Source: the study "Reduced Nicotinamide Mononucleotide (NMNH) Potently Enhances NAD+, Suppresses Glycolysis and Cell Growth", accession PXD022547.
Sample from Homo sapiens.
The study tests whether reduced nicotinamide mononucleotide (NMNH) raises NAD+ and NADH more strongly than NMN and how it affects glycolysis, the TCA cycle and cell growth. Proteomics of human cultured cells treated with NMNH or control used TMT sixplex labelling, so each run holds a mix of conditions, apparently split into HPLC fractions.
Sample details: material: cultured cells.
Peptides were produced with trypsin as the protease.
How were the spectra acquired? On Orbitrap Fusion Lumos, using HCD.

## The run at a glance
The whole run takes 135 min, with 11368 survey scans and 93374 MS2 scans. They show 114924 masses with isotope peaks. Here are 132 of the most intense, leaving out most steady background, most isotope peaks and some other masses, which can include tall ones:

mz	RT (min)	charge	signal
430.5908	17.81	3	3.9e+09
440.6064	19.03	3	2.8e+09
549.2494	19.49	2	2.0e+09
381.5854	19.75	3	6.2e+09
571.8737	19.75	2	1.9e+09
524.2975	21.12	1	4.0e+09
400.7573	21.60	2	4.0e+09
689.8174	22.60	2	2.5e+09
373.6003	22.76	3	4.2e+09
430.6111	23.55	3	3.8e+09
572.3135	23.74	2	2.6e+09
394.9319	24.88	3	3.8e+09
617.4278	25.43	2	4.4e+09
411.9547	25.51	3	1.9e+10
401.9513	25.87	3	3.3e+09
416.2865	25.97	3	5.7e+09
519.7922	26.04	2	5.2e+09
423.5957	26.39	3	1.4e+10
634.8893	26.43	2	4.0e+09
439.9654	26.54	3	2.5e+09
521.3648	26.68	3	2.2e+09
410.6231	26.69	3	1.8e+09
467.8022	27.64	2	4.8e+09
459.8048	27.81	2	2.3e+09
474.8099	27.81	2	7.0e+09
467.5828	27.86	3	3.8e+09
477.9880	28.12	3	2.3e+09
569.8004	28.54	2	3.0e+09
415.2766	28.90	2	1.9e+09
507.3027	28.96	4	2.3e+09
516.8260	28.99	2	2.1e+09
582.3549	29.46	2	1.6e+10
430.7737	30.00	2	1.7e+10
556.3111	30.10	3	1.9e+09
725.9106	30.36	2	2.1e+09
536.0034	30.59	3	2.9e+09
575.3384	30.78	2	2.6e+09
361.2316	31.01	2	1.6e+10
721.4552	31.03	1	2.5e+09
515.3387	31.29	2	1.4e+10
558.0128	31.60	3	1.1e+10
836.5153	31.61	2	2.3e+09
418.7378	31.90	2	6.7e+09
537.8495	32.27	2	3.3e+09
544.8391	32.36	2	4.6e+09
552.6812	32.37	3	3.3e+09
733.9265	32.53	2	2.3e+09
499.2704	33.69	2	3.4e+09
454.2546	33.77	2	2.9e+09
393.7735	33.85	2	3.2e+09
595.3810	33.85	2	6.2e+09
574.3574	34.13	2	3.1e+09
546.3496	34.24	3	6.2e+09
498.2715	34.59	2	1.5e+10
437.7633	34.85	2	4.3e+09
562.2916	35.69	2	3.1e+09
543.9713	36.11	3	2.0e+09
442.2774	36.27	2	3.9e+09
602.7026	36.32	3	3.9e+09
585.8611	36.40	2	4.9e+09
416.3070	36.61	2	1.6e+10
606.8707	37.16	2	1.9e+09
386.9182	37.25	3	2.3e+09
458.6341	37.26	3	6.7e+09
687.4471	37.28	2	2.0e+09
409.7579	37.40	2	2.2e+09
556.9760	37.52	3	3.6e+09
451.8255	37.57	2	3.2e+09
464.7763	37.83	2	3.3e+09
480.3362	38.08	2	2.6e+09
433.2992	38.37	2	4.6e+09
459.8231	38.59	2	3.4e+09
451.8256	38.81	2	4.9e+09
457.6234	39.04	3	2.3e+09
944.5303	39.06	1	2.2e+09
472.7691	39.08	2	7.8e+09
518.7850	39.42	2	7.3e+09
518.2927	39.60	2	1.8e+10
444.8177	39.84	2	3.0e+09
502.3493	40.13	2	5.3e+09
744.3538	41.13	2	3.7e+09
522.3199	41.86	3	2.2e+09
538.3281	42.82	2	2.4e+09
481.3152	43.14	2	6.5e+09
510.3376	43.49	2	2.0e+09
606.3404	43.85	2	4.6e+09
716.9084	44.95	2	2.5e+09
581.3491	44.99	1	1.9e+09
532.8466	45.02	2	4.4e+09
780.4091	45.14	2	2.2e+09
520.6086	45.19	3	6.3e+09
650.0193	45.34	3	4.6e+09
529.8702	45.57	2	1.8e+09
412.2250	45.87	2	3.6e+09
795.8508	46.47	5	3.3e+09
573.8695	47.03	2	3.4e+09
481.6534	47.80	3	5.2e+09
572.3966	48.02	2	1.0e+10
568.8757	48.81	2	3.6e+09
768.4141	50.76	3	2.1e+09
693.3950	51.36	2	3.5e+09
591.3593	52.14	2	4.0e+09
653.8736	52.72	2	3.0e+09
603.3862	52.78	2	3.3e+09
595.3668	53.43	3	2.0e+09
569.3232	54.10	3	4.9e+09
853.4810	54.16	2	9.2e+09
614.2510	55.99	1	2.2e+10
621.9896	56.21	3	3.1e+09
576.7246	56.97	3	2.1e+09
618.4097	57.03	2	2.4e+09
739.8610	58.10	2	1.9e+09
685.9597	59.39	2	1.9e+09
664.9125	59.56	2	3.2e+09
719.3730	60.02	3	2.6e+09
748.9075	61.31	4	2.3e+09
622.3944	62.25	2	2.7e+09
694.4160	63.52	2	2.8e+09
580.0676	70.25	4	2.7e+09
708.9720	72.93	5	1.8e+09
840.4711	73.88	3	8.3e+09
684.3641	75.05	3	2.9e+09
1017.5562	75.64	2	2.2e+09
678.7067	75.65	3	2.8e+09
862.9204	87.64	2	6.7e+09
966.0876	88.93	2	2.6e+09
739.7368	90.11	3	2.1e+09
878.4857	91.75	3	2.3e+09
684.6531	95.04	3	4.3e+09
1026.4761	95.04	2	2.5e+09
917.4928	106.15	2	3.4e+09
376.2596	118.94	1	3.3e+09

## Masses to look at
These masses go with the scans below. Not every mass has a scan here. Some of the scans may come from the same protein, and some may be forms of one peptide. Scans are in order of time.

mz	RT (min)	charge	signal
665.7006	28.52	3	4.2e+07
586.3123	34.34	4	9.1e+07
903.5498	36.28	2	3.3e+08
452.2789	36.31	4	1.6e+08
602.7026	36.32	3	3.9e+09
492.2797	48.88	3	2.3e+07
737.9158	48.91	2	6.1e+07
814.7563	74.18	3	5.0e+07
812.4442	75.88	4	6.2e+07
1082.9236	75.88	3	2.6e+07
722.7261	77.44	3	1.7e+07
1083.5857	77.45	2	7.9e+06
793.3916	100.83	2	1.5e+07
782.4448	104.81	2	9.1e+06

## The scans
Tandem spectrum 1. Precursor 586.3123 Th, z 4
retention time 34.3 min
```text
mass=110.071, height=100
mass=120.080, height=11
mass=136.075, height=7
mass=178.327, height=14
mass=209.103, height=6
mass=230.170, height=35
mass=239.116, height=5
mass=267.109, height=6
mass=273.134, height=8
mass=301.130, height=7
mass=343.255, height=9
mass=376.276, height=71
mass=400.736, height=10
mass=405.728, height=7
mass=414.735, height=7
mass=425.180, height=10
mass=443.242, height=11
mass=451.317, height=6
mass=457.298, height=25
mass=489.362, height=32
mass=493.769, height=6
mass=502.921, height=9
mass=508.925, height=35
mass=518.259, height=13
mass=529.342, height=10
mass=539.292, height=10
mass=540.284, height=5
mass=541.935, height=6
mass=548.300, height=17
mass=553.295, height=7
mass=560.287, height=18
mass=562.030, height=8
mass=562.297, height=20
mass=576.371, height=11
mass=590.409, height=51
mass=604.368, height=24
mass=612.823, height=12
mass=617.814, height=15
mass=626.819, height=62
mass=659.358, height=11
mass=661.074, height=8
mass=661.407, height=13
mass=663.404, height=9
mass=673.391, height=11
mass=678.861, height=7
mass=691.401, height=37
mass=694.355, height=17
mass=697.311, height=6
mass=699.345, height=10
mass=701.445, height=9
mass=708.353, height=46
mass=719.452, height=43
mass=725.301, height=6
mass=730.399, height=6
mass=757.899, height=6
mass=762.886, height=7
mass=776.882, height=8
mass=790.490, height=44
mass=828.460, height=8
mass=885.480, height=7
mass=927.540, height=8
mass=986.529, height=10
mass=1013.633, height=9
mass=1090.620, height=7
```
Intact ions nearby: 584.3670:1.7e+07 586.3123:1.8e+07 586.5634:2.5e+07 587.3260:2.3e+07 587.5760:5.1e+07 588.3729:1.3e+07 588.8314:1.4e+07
Call: [TMT6plex]-LNFSHGTHEYHAETIK[TMT6plex] (almost certain)
Peak identities: 376.28 = y1; 489.36 = y2; 590.41 = y3; 719.45 = y4; 790.49 = y5; 927.54 = y6; 1090.62 = y7; 678.86 = y9^2; 757.90 = y11^2; 343.26 = b1; 457.30 = b2; 604.37 = b3; 691.40 = b4; 828.46 = b5; 414.74 = b5^2; 885.48 = b6; 443.24 = b6^2; 986.53 = b7; 493.77 = b7^2; 562.30 = b8^2; 626.82 = b9^2; 708.35 = b10^2; 776.88 = b11^2; 518.26 = b11^3; 541.94 = b12^3; 701.45 = y4-H2O; 673.39 = b4-H2O; 405.73 = b5-H2O^2; 553.30 = b8-H2O^2; 617.81 = b9-H2O^2; 699.35 = b10-H2O^2; 576.37 = a3; 663.40 = a4; 209.10 = internal-HA; 239.12 = internal-TH; 267.11 = internal-HE; 273.13 = internal-YH-CO; 301.13 = internal-YH; 425.18 = internal-GTHE; 110.07 = H immonium; 120.08 = F immonium; 136.08 = Y immonium; 230.17 = tag ion

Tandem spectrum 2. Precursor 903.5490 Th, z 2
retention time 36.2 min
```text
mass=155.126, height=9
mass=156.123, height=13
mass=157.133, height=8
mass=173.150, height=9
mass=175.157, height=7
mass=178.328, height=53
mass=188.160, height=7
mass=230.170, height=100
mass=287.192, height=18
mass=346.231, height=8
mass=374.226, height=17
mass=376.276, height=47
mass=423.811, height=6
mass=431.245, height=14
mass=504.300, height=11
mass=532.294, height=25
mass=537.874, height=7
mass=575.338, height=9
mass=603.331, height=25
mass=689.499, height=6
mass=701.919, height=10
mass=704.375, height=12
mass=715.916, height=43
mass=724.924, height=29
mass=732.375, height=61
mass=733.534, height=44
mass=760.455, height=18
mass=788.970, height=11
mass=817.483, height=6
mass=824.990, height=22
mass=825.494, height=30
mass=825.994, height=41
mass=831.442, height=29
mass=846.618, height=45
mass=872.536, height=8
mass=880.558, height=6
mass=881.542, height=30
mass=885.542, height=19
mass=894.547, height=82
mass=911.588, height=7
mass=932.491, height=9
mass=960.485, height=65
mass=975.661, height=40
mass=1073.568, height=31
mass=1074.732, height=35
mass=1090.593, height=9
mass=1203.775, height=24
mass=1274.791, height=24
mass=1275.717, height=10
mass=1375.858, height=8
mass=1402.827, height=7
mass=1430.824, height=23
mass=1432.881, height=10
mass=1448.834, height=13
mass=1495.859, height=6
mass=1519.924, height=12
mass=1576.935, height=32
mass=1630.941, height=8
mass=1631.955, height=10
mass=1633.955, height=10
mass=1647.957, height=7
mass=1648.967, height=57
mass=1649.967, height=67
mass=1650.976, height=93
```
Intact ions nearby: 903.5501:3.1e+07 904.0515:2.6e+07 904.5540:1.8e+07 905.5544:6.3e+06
Call: [TMT6plex]-GSGTAEVELK[TMT6plex]K[TMT6plex] (almost certain)
Peak identities: 376.28 = y1; 733.53 = y2; 846.62 = y3; 975.66 = y4; 1074.73 = y5; 537.87 = y5^2; 1203.78 = y6; 1375.86 = y8; 1432.88 = y9; 1519.92 = y10; 760.46 = y10^2; 287.19 = b1; 374.23 = b2; 431.25 = b3; 532.29 = b4; 603.33 = b5; 732.38 = b6; 831.44 = b7; 960.49 = b8; 1073.57 = b9; 1430.82 = b10; 715.92 = b10^2; 346.23 = a2; 504.30 = a4; 575.34 = a5; 704.38 = a6; 932.49 = a8; 1402.83 = a10; 894.55 = p-H2O^2; 230.17 = tag ion

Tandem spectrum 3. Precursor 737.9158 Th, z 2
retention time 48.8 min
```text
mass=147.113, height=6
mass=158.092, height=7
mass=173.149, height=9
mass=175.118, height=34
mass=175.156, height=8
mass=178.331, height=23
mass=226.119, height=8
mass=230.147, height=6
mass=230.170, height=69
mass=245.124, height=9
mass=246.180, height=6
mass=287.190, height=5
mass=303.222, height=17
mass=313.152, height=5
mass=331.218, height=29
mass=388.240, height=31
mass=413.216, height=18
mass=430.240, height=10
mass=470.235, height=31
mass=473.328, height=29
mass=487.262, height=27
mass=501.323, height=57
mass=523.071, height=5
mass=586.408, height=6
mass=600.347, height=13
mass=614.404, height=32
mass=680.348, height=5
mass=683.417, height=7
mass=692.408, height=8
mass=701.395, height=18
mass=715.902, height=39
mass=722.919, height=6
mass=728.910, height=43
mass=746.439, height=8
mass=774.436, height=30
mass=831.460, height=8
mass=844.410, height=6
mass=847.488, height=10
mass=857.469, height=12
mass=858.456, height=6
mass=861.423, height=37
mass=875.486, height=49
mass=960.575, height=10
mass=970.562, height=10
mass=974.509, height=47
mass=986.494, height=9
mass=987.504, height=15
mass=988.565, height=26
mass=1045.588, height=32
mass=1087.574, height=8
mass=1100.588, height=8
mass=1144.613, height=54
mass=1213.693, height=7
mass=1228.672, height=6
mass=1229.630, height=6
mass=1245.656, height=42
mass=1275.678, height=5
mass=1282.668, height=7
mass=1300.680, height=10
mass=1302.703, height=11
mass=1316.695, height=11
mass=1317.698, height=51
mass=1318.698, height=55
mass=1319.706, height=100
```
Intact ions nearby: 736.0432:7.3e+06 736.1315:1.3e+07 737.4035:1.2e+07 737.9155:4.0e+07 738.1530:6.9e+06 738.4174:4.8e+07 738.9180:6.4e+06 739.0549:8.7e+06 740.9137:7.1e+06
Call: [TMT6plex]-TGIIC[Carbamidomethyl]TIGPASR (almost certain)
Peak identities: 175.12 = y1; 430.24 = y4; 487.26 = y5; 600.35 = y6; 701.40 = y7; 861.42 = y8; 974.51 = y9; 1144.61 = y11; 331.22 = b1; 388.24 = b2; 501.32 = b3; 614.40 = b4; 774.44 = b5; 875.49 = b6; 988.57 = b7; 1045.59 = b8; 1213.69 = b10; 158.09 = y1-NH3; 245.12 = y2-NH3; 413.22 = y4-NH3; 470.24 = y5-NH3; 857.47 = b6-H2O; 970.56 = b7-H2O; 303.22 = a1; 473.33 = a3; 586.41 = a4; 746.44 = a5; 847.49 = a6; 960.58 = a7; 728.91 = p-H2O^2; 226.12 = internal-GPA; 313.15 = internal-GPAS; 230.17 = tag ion

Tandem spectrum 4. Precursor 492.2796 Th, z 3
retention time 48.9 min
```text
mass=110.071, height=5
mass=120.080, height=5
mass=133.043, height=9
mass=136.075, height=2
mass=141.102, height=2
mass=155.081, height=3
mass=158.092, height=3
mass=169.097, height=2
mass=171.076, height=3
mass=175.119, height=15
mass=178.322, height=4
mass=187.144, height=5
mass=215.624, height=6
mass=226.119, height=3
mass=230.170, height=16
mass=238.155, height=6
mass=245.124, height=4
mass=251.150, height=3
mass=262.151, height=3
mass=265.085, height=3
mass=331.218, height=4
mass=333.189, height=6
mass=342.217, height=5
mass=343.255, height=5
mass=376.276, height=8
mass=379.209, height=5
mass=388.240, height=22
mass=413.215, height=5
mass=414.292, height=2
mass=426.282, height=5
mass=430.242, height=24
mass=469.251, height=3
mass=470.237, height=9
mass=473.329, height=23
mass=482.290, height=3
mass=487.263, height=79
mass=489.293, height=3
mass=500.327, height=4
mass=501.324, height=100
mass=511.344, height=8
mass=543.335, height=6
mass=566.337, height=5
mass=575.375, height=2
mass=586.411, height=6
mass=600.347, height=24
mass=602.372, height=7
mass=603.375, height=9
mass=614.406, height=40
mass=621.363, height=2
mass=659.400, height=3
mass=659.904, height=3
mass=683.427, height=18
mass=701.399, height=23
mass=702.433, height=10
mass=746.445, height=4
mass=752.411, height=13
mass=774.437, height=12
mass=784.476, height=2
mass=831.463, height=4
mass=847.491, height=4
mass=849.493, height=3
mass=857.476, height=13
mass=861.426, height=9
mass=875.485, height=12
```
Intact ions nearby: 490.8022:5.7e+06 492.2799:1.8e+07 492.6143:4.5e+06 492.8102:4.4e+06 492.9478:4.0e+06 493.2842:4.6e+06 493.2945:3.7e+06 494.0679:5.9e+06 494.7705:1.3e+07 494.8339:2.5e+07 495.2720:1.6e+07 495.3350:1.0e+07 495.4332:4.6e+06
Same neutral mass as scan 3, at another charge and at about the same time. The peaks in common include scan 3's b5, b6, y1, y4, y5, y6, y7 and y8.
Call: [TMT6plex]-TGIIC[Carbamidomethyl]TIGPASR (almost certain)
Peak identities: 175.12 = y1; 262.15 = y2; 333.19 = y3; 430.24 = y4; 215.62 = y4^2; 487.26 = y5; 600.35 = y6; 701.40 = y7; 861.43 = y8; 331.22 = b1; 388.24 = b2; 501.32 = b3; 614.41 = b4; 774.44 = b5; 875.49 = b6; 158.09 = y1-NH3; 245.12 = y2-NH3; 413.22 = y4-NH3; 469.25 = y5-H2O; 470.24 = y5-NH3; 857.48 = b6-H2O; 473.33 = a3; 586.41 = a4; 746.45 = a5; 847.49 = a6; 141.10 = internal-PA-CO; 155.08 = internal-GP; 169.10 = internal-PA; 226.12 = internal-GPA; 133.04 = C(cam) immonium; 230.17 = tag ion

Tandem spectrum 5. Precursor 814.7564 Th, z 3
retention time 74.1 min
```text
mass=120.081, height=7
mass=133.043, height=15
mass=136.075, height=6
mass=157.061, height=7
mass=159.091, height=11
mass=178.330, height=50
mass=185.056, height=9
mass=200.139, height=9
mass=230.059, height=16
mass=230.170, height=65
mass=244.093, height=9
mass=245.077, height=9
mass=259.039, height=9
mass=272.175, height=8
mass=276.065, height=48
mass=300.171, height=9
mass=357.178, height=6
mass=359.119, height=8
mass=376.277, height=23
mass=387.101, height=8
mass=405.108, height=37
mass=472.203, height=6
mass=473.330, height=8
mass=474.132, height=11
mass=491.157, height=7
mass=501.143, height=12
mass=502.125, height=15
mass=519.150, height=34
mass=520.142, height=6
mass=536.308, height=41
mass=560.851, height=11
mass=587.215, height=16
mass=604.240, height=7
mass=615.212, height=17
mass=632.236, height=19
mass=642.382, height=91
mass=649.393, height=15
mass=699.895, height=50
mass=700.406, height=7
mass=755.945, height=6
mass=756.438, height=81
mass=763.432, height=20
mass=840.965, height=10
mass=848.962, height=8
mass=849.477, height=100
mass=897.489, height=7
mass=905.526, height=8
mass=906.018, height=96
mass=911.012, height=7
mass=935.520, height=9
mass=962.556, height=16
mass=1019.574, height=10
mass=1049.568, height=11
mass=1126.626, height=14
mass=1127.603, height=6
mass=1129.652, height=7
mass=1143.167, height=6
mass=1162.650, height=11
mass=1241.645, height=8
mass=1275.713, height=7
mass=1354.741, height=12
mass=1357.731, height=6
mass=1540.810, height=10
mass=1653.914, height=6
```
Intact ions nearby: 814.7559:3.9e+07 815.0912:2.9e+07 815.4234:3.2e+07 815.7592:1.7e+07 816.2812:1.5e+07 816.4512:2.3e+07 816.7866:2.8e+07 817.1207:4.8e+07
Call: C[Carbamidomethyl]DENILWLDYK[TMT6plex]NIC[Carbamidomethyl]K[TMT6plex] (almost certain)
Peak identities: 376.28 = y1; 536.31 = y2; 649.39 = y3; 763.43 = y4; 560.85 = y5^2; 642.38 = y6^2; 699.90 = y7^2; 756.44 = y8^2; 849.48 = y9^2; 906.02 = y10^2; 962.56 = y11^2; 1019.57 = y12^2; 276.07 = b2; 405.11 = b3; 519.15 = b4; 632.24 = b5; 840.97 = y9-NH3^2; 387.10 = b3-H2O; 501.14 = b4-H2O; 502.13 = b4-NH3; 615.21 = b5-NH3; 133.04 = a1; 491.16 = a4; 604.24 = a5; 244.09 = internal-EN; 245.08 = internal-DE; 272.18 = internal-LW-CO; 300.17 = internal-LW; 357.18 = internal-ENI; 359.12 = internal-DEN; 472.20 = internal-DENI; 136.08 = Y immonium; 159.09 = W immonium; 230.17 = tag ion

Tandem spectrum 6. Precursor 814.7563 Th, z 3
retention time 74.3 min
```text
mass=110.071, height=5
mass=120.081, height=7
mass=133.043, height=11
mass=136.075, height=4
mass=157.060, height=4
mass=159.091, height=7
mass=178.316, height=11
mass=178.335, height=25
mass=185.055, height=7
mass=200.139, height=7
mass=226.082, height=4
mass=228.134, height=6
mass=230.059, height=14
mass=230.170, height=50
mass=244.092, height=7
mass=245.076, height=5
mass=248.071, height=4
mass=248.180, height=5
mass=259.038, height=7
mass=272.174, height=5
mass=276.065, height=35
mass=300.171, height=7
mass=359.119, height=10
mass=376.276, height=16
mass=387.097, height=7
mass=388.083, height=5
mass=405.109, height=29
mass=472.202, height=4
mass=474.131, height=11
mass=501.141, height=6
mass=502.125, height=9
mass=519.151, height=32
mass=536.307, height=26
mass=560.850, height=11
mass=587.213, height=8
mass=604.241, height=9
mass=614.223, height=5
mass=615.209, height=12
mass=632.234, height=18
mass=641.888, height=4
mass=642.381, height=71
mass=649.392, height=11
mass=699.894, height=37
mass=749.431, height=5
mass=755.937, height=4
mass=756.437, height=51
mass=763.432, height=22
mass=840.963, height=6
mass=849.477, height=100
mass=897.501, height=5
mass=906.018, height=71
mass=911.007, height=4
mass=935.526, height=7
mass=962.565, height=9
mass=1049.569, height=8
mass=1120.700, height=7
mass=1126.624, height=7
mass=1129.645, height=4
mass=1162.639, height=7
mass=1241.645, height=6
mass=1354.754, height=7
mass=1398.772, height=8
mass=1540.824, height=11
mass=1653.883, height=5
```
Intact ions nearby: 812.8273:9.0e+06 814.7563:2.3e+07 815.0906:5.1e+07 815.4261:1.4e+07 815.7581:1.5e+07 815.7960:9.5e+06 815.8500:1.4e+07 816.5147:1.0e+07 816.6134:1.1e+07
The same precursor as scan 5 and at about the same time. The peaks in common include scan 5's y4, y5^2, y6^2, y7^2, y8^2, y9^2, y10^2 and y11^2.
Call: C[Carbamidomethyl]DENILWLDYK[TMT6plex]NIC[Carbamidomethyl]K[TMT6plex] (almost certain)
Peak identities: 376.28 = y1; 536.31 = y2; 649.39 = y3; 763.43 = y4; 1120.70 = y5; 560.85 = y5^2; 642.38 = y6^2; 1398.77 = y7; 699.89 = y7^2; 756.44 = y8^2; 849.48 = y9^2; 906.02 = y10^2; 962.57 = y11^2; 276.07 = b2; 405.11 = b3; 519.15 = b4; 632.23 = b5; 840.96 = y9-NH3^2; 897.50 = y10-NH3^2; 387.10 = b3-H2O; 501.14 = b4-H2O; 502.13 = b4-NH3; 614.22 = b5-H2O; 615.21 = b5-NH3; 133.04 = a1; 248.07 = a2; 604.24 = a5; 200.14 = internal-NI-CO; 226.08 = internal-EN-H2O; 228.13 = internal-NI; 244.09 = internal-EN; 245.08 = internal-DE; 272.17 = internal-LW-CO; 300.17 = internal-LW; 359.12 = internal-DEN; 472.20 = internal-DENI; 136.08 = Y immonium; 159.09 = W immonium; 230.17 = tag ion

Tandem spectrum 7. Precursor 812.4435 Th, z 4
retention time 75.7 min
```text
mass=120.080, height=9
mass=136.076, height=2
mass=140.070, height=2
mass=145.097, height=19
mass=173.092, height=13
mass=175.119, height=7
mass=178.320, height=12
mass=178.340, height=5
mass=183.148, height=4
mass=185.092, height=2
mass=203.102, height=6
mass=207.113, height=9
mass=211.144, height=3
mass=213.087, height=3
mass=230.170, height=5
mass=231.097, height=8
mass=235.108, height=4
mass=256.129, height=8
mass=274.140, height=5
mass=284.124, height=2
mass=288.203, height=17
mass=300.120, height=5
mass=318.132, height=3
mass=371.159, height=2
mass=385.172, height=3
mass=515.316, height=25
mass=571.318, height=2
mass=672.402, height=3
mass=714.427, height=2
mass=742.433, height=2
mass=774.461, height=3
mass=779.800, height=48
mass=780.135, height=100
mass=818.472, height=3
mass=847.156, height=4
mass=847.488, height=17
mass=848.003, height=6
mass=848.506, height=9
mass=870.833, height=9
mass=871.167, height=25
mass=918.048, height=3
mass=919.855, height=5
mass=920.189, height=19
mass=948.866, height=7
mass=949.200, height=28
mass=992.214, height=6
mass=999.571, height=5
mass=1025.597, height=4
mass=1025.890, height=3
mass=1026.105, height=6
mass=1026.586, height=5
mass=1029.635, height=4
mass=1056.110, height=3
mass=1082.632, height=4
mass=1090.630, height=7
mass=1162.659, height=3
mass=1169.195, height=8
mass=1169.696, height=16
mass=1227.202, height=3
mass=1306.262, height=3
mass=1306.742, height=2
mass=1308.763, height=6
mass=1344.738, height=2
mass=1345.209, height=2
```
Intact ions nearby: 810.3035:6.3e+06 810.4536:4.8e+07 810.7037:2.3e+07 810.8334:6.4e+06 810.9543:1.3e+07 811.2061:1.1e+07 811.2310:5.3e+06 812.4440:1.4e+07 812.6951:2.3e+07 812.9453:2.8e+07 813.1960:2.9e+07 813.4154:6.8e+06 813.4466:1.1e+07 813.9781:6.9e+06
Call: TATESFASDPILYRPVAVALDTK[TMT6plex]GPEIR (highly likely)
Peak identities: 175.12 = y1; 288.20 = y2; 571.32 = y5; 515.32 = y7^2; 714.43 = y11^2; 848.00 = y14^2; 1169.20 = y19^2; 779.80 = y19^3; 847.16 = y21^3; 870.83 = y22^3; 919.86 = y23^3; 948.87 = y24^3; 173.09 = b2; 274.14 = b3; 256.13 = b3-H2O; 385.17 = b4-H2O; 145.10 = a2; 284.12 = internal-GPE; 300.12 = internal-SDP; 318.13 = internal-TES; 371.16 = internal-ASDP; 120.08 = F immonium; 136.08 = Y immonium; 230.17 = tag ion; 780.14 = y19^3 isotope; 848.51 = y14^2 isotope; 871.17 = y22^3 isotope; 1169.70 = y19^2 isotope

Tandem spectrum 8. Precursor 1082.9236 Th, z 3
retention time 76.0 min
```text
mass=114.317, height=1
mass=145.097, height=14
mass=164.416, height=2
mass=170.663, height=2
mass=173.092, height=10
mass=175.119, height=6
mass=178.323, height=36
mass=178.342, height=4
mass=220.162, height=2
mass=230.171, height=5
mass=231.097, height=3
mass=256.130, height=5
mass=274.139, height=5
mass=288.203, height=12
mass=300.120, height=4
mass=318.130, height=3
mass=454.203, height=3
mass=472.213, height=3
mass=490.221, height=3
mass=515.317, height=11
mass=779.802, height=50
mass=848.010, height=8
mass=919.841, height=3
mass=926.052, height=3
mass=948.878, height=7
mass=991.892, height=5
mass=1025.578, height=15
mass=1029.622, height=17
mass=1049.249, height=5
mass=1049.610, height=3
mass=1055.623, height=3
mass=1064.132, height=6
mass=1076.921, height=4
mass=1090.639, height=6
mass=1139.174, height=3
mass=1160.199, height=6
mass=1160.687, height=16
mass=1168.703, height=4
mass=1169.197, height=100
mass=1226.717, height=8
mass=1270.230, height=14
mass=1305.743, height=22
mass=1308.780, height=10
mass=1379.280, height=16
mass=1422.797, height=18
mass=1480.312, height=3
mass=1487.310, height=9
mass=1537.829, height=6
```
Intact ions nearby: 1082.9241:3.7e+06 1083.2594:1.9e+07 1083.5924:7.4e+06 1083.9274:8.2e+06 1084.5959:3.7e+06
Same neutral mass as scan 7, at another charge and at about the same time. The peaks in common include that scan's b2, b3, y1, y2, y7^2, y14^2 and y19^2.
Call: TATESFASDPILYRPVAVALDTK[TMT6plex]GPEIR (almost certain)
Peak identities: 175.12 = y1; 288.20 = y2; 1029.62 = y7; 515.32 = y7^2; 848.01 = y14^2; 926.05 = y15^2; 1064.13 = y17^2; 1169.20 = y19^2; 1226.72 = y20^2; 1270.23 = y21^2; 1305.74 = y22^2; 1379.28 = y23^2; 1422.80 = y24^2; 1487.31 = y25^2; 1537.83 = y26^2; 1049.25 = y27^3; 173.09 = b2; 274.14 = b3; 490.22 = b5; 1480.31 = b26^2; 1055.62 = y17-NH3^2; 1160.20 = y19-H2O^2; 1160.69 = y19-NH3^2; 256.13 = b3-H2O; 472.21 = b5-H2O; 145.10 = a2; 1076.92 = p-H2O^3; 231.10 = internal-TE; 300.12 = internal-SDP; 318.13 = internal-TES; 230.17 = tag ion

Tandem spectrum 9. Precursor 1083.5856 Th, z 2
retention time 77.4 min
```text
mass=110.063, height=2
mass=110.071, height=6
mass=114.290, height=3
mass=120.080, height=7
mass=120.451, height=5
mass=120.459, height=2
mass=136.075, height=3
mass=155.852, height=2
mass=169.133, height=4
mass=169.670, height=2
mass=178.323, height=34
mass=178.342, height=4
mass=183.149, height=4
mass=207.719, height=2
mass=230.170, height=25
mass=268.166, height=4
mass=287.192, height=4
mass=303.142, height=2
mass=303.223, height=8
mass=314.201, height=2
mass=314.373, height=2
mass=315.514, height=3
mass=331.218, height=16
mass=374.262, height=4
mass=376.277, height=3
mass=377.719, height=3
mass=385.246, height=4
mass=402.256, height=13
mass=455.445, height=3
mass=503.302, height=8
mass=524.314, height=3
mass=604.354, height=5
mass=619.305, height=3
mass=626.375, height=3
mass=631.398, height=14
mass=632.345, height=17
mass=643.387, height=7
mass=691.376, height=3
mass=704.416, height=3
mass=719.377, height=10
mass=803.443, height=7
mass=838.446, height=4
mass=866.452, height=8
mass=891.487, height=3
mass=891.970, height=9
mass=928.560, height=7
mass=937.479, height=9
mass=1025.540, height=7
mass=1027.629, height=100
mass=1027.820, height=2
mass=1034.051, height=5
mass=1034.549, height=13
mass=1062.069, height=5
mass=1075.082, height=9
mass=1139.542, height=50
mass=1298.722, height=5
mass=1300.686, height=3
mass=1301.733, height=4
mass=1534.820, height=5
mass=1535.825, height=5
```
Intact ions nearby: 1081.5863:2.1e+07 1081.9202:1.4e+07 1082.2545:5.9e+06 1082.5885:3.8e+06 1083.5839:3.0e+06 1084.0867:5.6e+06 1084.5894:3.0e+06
Call: [TMT6plex]-TATESFASDPILYRPVAV (almost certain)
Peak identities: 385.25 = y4; 704.42 = y6; 1027.63 = y9; 1534.82 = y14; 331.22 = b1; 402.26 = b2; 503.30 = b3; 632.35 = b4; 719.38 = b5; 866.45 = b6; 937.48 = b7; 1139.54 = b9; 524.31 = y5-NH3; 303.22 = a1; 374.26 = a2; 604.35 = a4; 838.45 = a6; 1075.08 = p-NH3^2; 268.17 = internal-PVA; 120.08 = F immonium; 136.08 = Y immonium; 230.17 = tag ion; 1535.83 = y14 isotope

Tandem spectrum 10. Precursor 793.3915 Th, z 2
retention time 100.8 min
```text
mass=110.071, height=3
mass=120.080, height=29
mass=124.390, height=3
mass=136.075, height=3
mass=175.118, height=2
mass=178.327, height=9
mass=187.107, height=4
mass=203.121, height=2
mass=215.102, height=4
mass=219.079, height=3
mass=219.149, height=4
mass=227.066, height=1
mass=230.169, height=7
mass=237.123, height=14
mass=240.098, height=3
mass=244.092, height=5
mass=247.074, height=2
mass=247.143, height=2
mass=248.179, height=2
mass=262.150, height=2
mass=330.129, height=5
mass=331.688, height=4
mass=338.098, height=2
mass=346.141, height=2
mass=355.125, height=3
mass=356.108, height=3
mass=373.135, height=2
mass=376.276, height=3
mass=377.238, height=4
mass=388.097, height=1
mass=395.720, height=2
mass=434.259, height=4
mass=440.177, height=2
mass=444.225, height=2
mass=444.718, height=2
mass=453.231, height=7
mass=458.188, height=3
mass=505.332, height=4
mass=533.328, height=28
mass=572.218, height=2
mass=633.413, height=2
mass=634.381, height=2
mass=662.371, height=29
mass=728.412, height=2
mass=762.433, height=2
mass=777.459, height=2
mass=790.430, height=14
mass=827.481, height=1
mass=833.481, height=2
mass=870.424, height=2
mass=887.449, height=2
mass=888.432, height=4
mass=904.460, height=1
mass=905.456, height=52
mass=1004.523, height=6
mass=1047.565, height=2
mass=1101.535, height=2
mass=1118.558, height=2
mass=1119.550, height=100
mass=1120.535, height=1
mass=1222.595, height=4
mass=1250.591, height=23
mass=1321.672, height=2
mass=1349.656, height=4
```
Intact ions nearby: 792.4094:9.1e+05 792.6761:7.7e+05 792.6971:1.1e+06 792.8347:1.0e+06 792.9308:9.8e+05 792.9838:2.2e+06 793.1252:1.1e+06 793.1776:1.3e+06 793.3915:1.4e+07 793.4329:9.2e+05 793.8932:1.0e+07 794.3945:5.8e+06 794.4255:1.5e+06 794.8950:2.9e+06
Call: [TMT6plex]-FGVEQDVDMVFA (almost certain)
Peak identities: 237.12 = y2; 377.24 = b1; 434.26 = b2; 533.33 = b3; 662.37 = b4; 790.43 = b5; 905.46 = b6; 1004.52 = b7; 1119.55 = b8; 1250.59 = b9; 1349.66 = b10; 887.45 = b6-H2O; 888.43 = b6-NH3; 1101.54 = b8-H2O; 505.33 = a3; 762.43 = a5; 1222.60 = a9; 1321.67 = a10; 187.11 = internal-DV-CO; 215.10 = internal-DV; 219.08 = internal-DM-CO; 219.15 = internal-VF-CO; 244.09 = internal-QD; 247.07 = internal-DM; 247.14 = internal-VF; 330.13 = internal-DVD; 346.14 = internal-VDM; 355.13 = internal-EQD-H2O; 373.14 = internal-EQD; 458.19 = internal-QDVD; 120.08 = F immonium; 230.17 = tag ion

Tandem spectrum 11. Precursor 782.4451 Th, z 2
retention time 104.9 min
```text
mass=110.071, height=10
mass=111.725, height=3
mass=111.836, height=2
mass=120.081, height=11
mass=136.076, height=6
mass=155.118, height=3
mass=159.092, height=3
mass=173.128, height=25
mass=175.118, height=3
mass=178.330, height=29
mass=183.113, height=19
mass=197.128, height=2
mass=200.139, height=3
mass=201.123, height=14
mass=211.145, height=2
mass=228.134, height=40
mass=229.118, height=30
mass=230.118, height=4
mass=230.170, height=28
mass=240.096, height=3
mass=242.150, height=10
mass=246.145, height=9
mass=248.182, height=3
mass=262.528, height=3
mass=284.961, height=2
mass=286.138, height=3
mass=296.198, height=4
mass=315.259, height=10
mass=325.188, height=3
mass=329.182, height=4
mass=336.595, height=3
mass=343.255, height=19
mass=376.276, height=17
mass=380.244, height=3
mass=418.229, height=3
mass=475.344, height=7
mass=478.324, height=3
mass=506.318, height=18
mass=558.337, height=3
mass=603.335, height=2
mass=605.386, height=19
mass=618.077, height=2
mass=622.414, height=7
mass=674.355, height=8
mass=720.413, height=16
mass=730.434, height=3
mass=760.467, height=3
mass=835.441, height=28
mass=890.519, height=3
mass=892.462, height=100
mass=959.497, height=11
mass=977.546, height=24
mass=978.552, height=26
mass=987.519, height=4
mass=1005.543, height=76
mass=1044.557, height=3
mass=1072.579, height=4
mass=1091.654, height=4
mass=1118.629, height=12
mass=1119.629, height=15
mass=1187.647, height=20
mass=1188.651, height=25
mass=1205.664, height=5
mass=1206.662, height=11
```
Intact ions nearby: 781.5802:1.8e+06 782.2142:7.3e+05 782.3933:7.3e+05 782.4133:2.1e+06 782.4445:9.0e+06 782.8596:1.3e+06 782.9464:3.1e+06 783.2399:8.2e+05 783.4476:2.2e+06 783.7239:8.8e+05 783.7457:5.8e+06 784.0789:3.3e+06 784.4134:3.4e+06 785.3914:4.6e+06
Call: [TMT6plex]-IYVDDGLISLQV (almost certain)
Peak identities: 246.15 = y2; 959.50 = y9; 343.26 = b1; 506.32 = b2; 605.39 = b3; 720.41 = b4; 835.44 = b5; 892.46 = b6; 1005.54 = b7; 1118.63 = b8; 1205.66 = b9; 228.13 = y2-H2O; 229.12 = y2-NH3; 1187.65 = b9-H2O; 315.26 = a1; 478.32 = a2; 977.55 = a7; 173.13 = internal-IS-CO; 183.11 = internal-IS-H2O; 201.12 = internal-IS; 242.15 = internal-LQ; 286.14 = internal-DGL; 329.18 = internal-SLQ; 136.08 = Y immonium; 230.17 = tag ion; 978.55 = a7 isotope; 1119.63 = b8 isotope; 1188.65 = b9-H2O isotope

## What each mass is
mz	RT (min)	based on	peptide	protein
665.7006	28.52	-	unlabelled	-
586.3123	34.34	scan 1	[TMT6plex]-LNFSHGTHEYHAETIK[TMT6plex]	PKM
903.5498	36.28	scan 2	[TMT6plex]-GSGTAEVELK[TMT6plex]K[TMT6plex]	PKM
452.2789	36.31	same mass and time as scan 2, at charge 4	[TMT6plex]-GSGTAEVELK[TMT6plex]K[TMT6plex]	PKM
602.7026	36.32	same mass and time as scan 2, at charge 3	[TMT6plex]-GSGTAEVELK[TMT6plex]K[TMT6plex]	PKM
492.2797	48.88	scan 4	[TMT6plex]-TGIIC[Carbamidomethyl]TIGPASR	PKM
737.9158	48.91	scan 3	[TMT6plex]-TGIIC[Carbamidomethyl]TIGPASR	PKM
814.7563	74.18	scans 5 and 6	C[Carbamidomethyl]DENILWLDYK[TMT6plex]NIC[Carbamidomethyl]K[TMT6plex]	PKM
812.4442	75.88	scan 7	TATESFASDPILYRPVAVALDTK[TMT6plex]GPEIR	PKM
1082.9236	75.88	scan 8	TATESFASDPILYRPVAVALDTK[TMT6plex]GPEIR	PKM
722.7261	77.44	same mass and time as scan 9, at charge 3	[TMT6plex]-TATESFASDPILYRPVAV	PKM
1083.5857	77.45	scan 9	[TMT6plex]-TATESFASDPILYRPVAV	PKM
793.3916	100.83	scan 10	[TMT6plex]-FGVEQDVDMVFA	PKM
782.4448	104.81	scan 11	[TMT6plex]-IYVDDGLISLQV	PKM

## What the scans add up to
- Scans 1, 2, 3, 4, 5, 6, 7, 8, 9, 10 and 11: 8 peptides of Pyruvate kinase PKM (PKM, P14618). These scans cover residues 45-56, 74-89, 93-120, 126-136, 152-166, 174-185 and 231-242 of its 531 residues.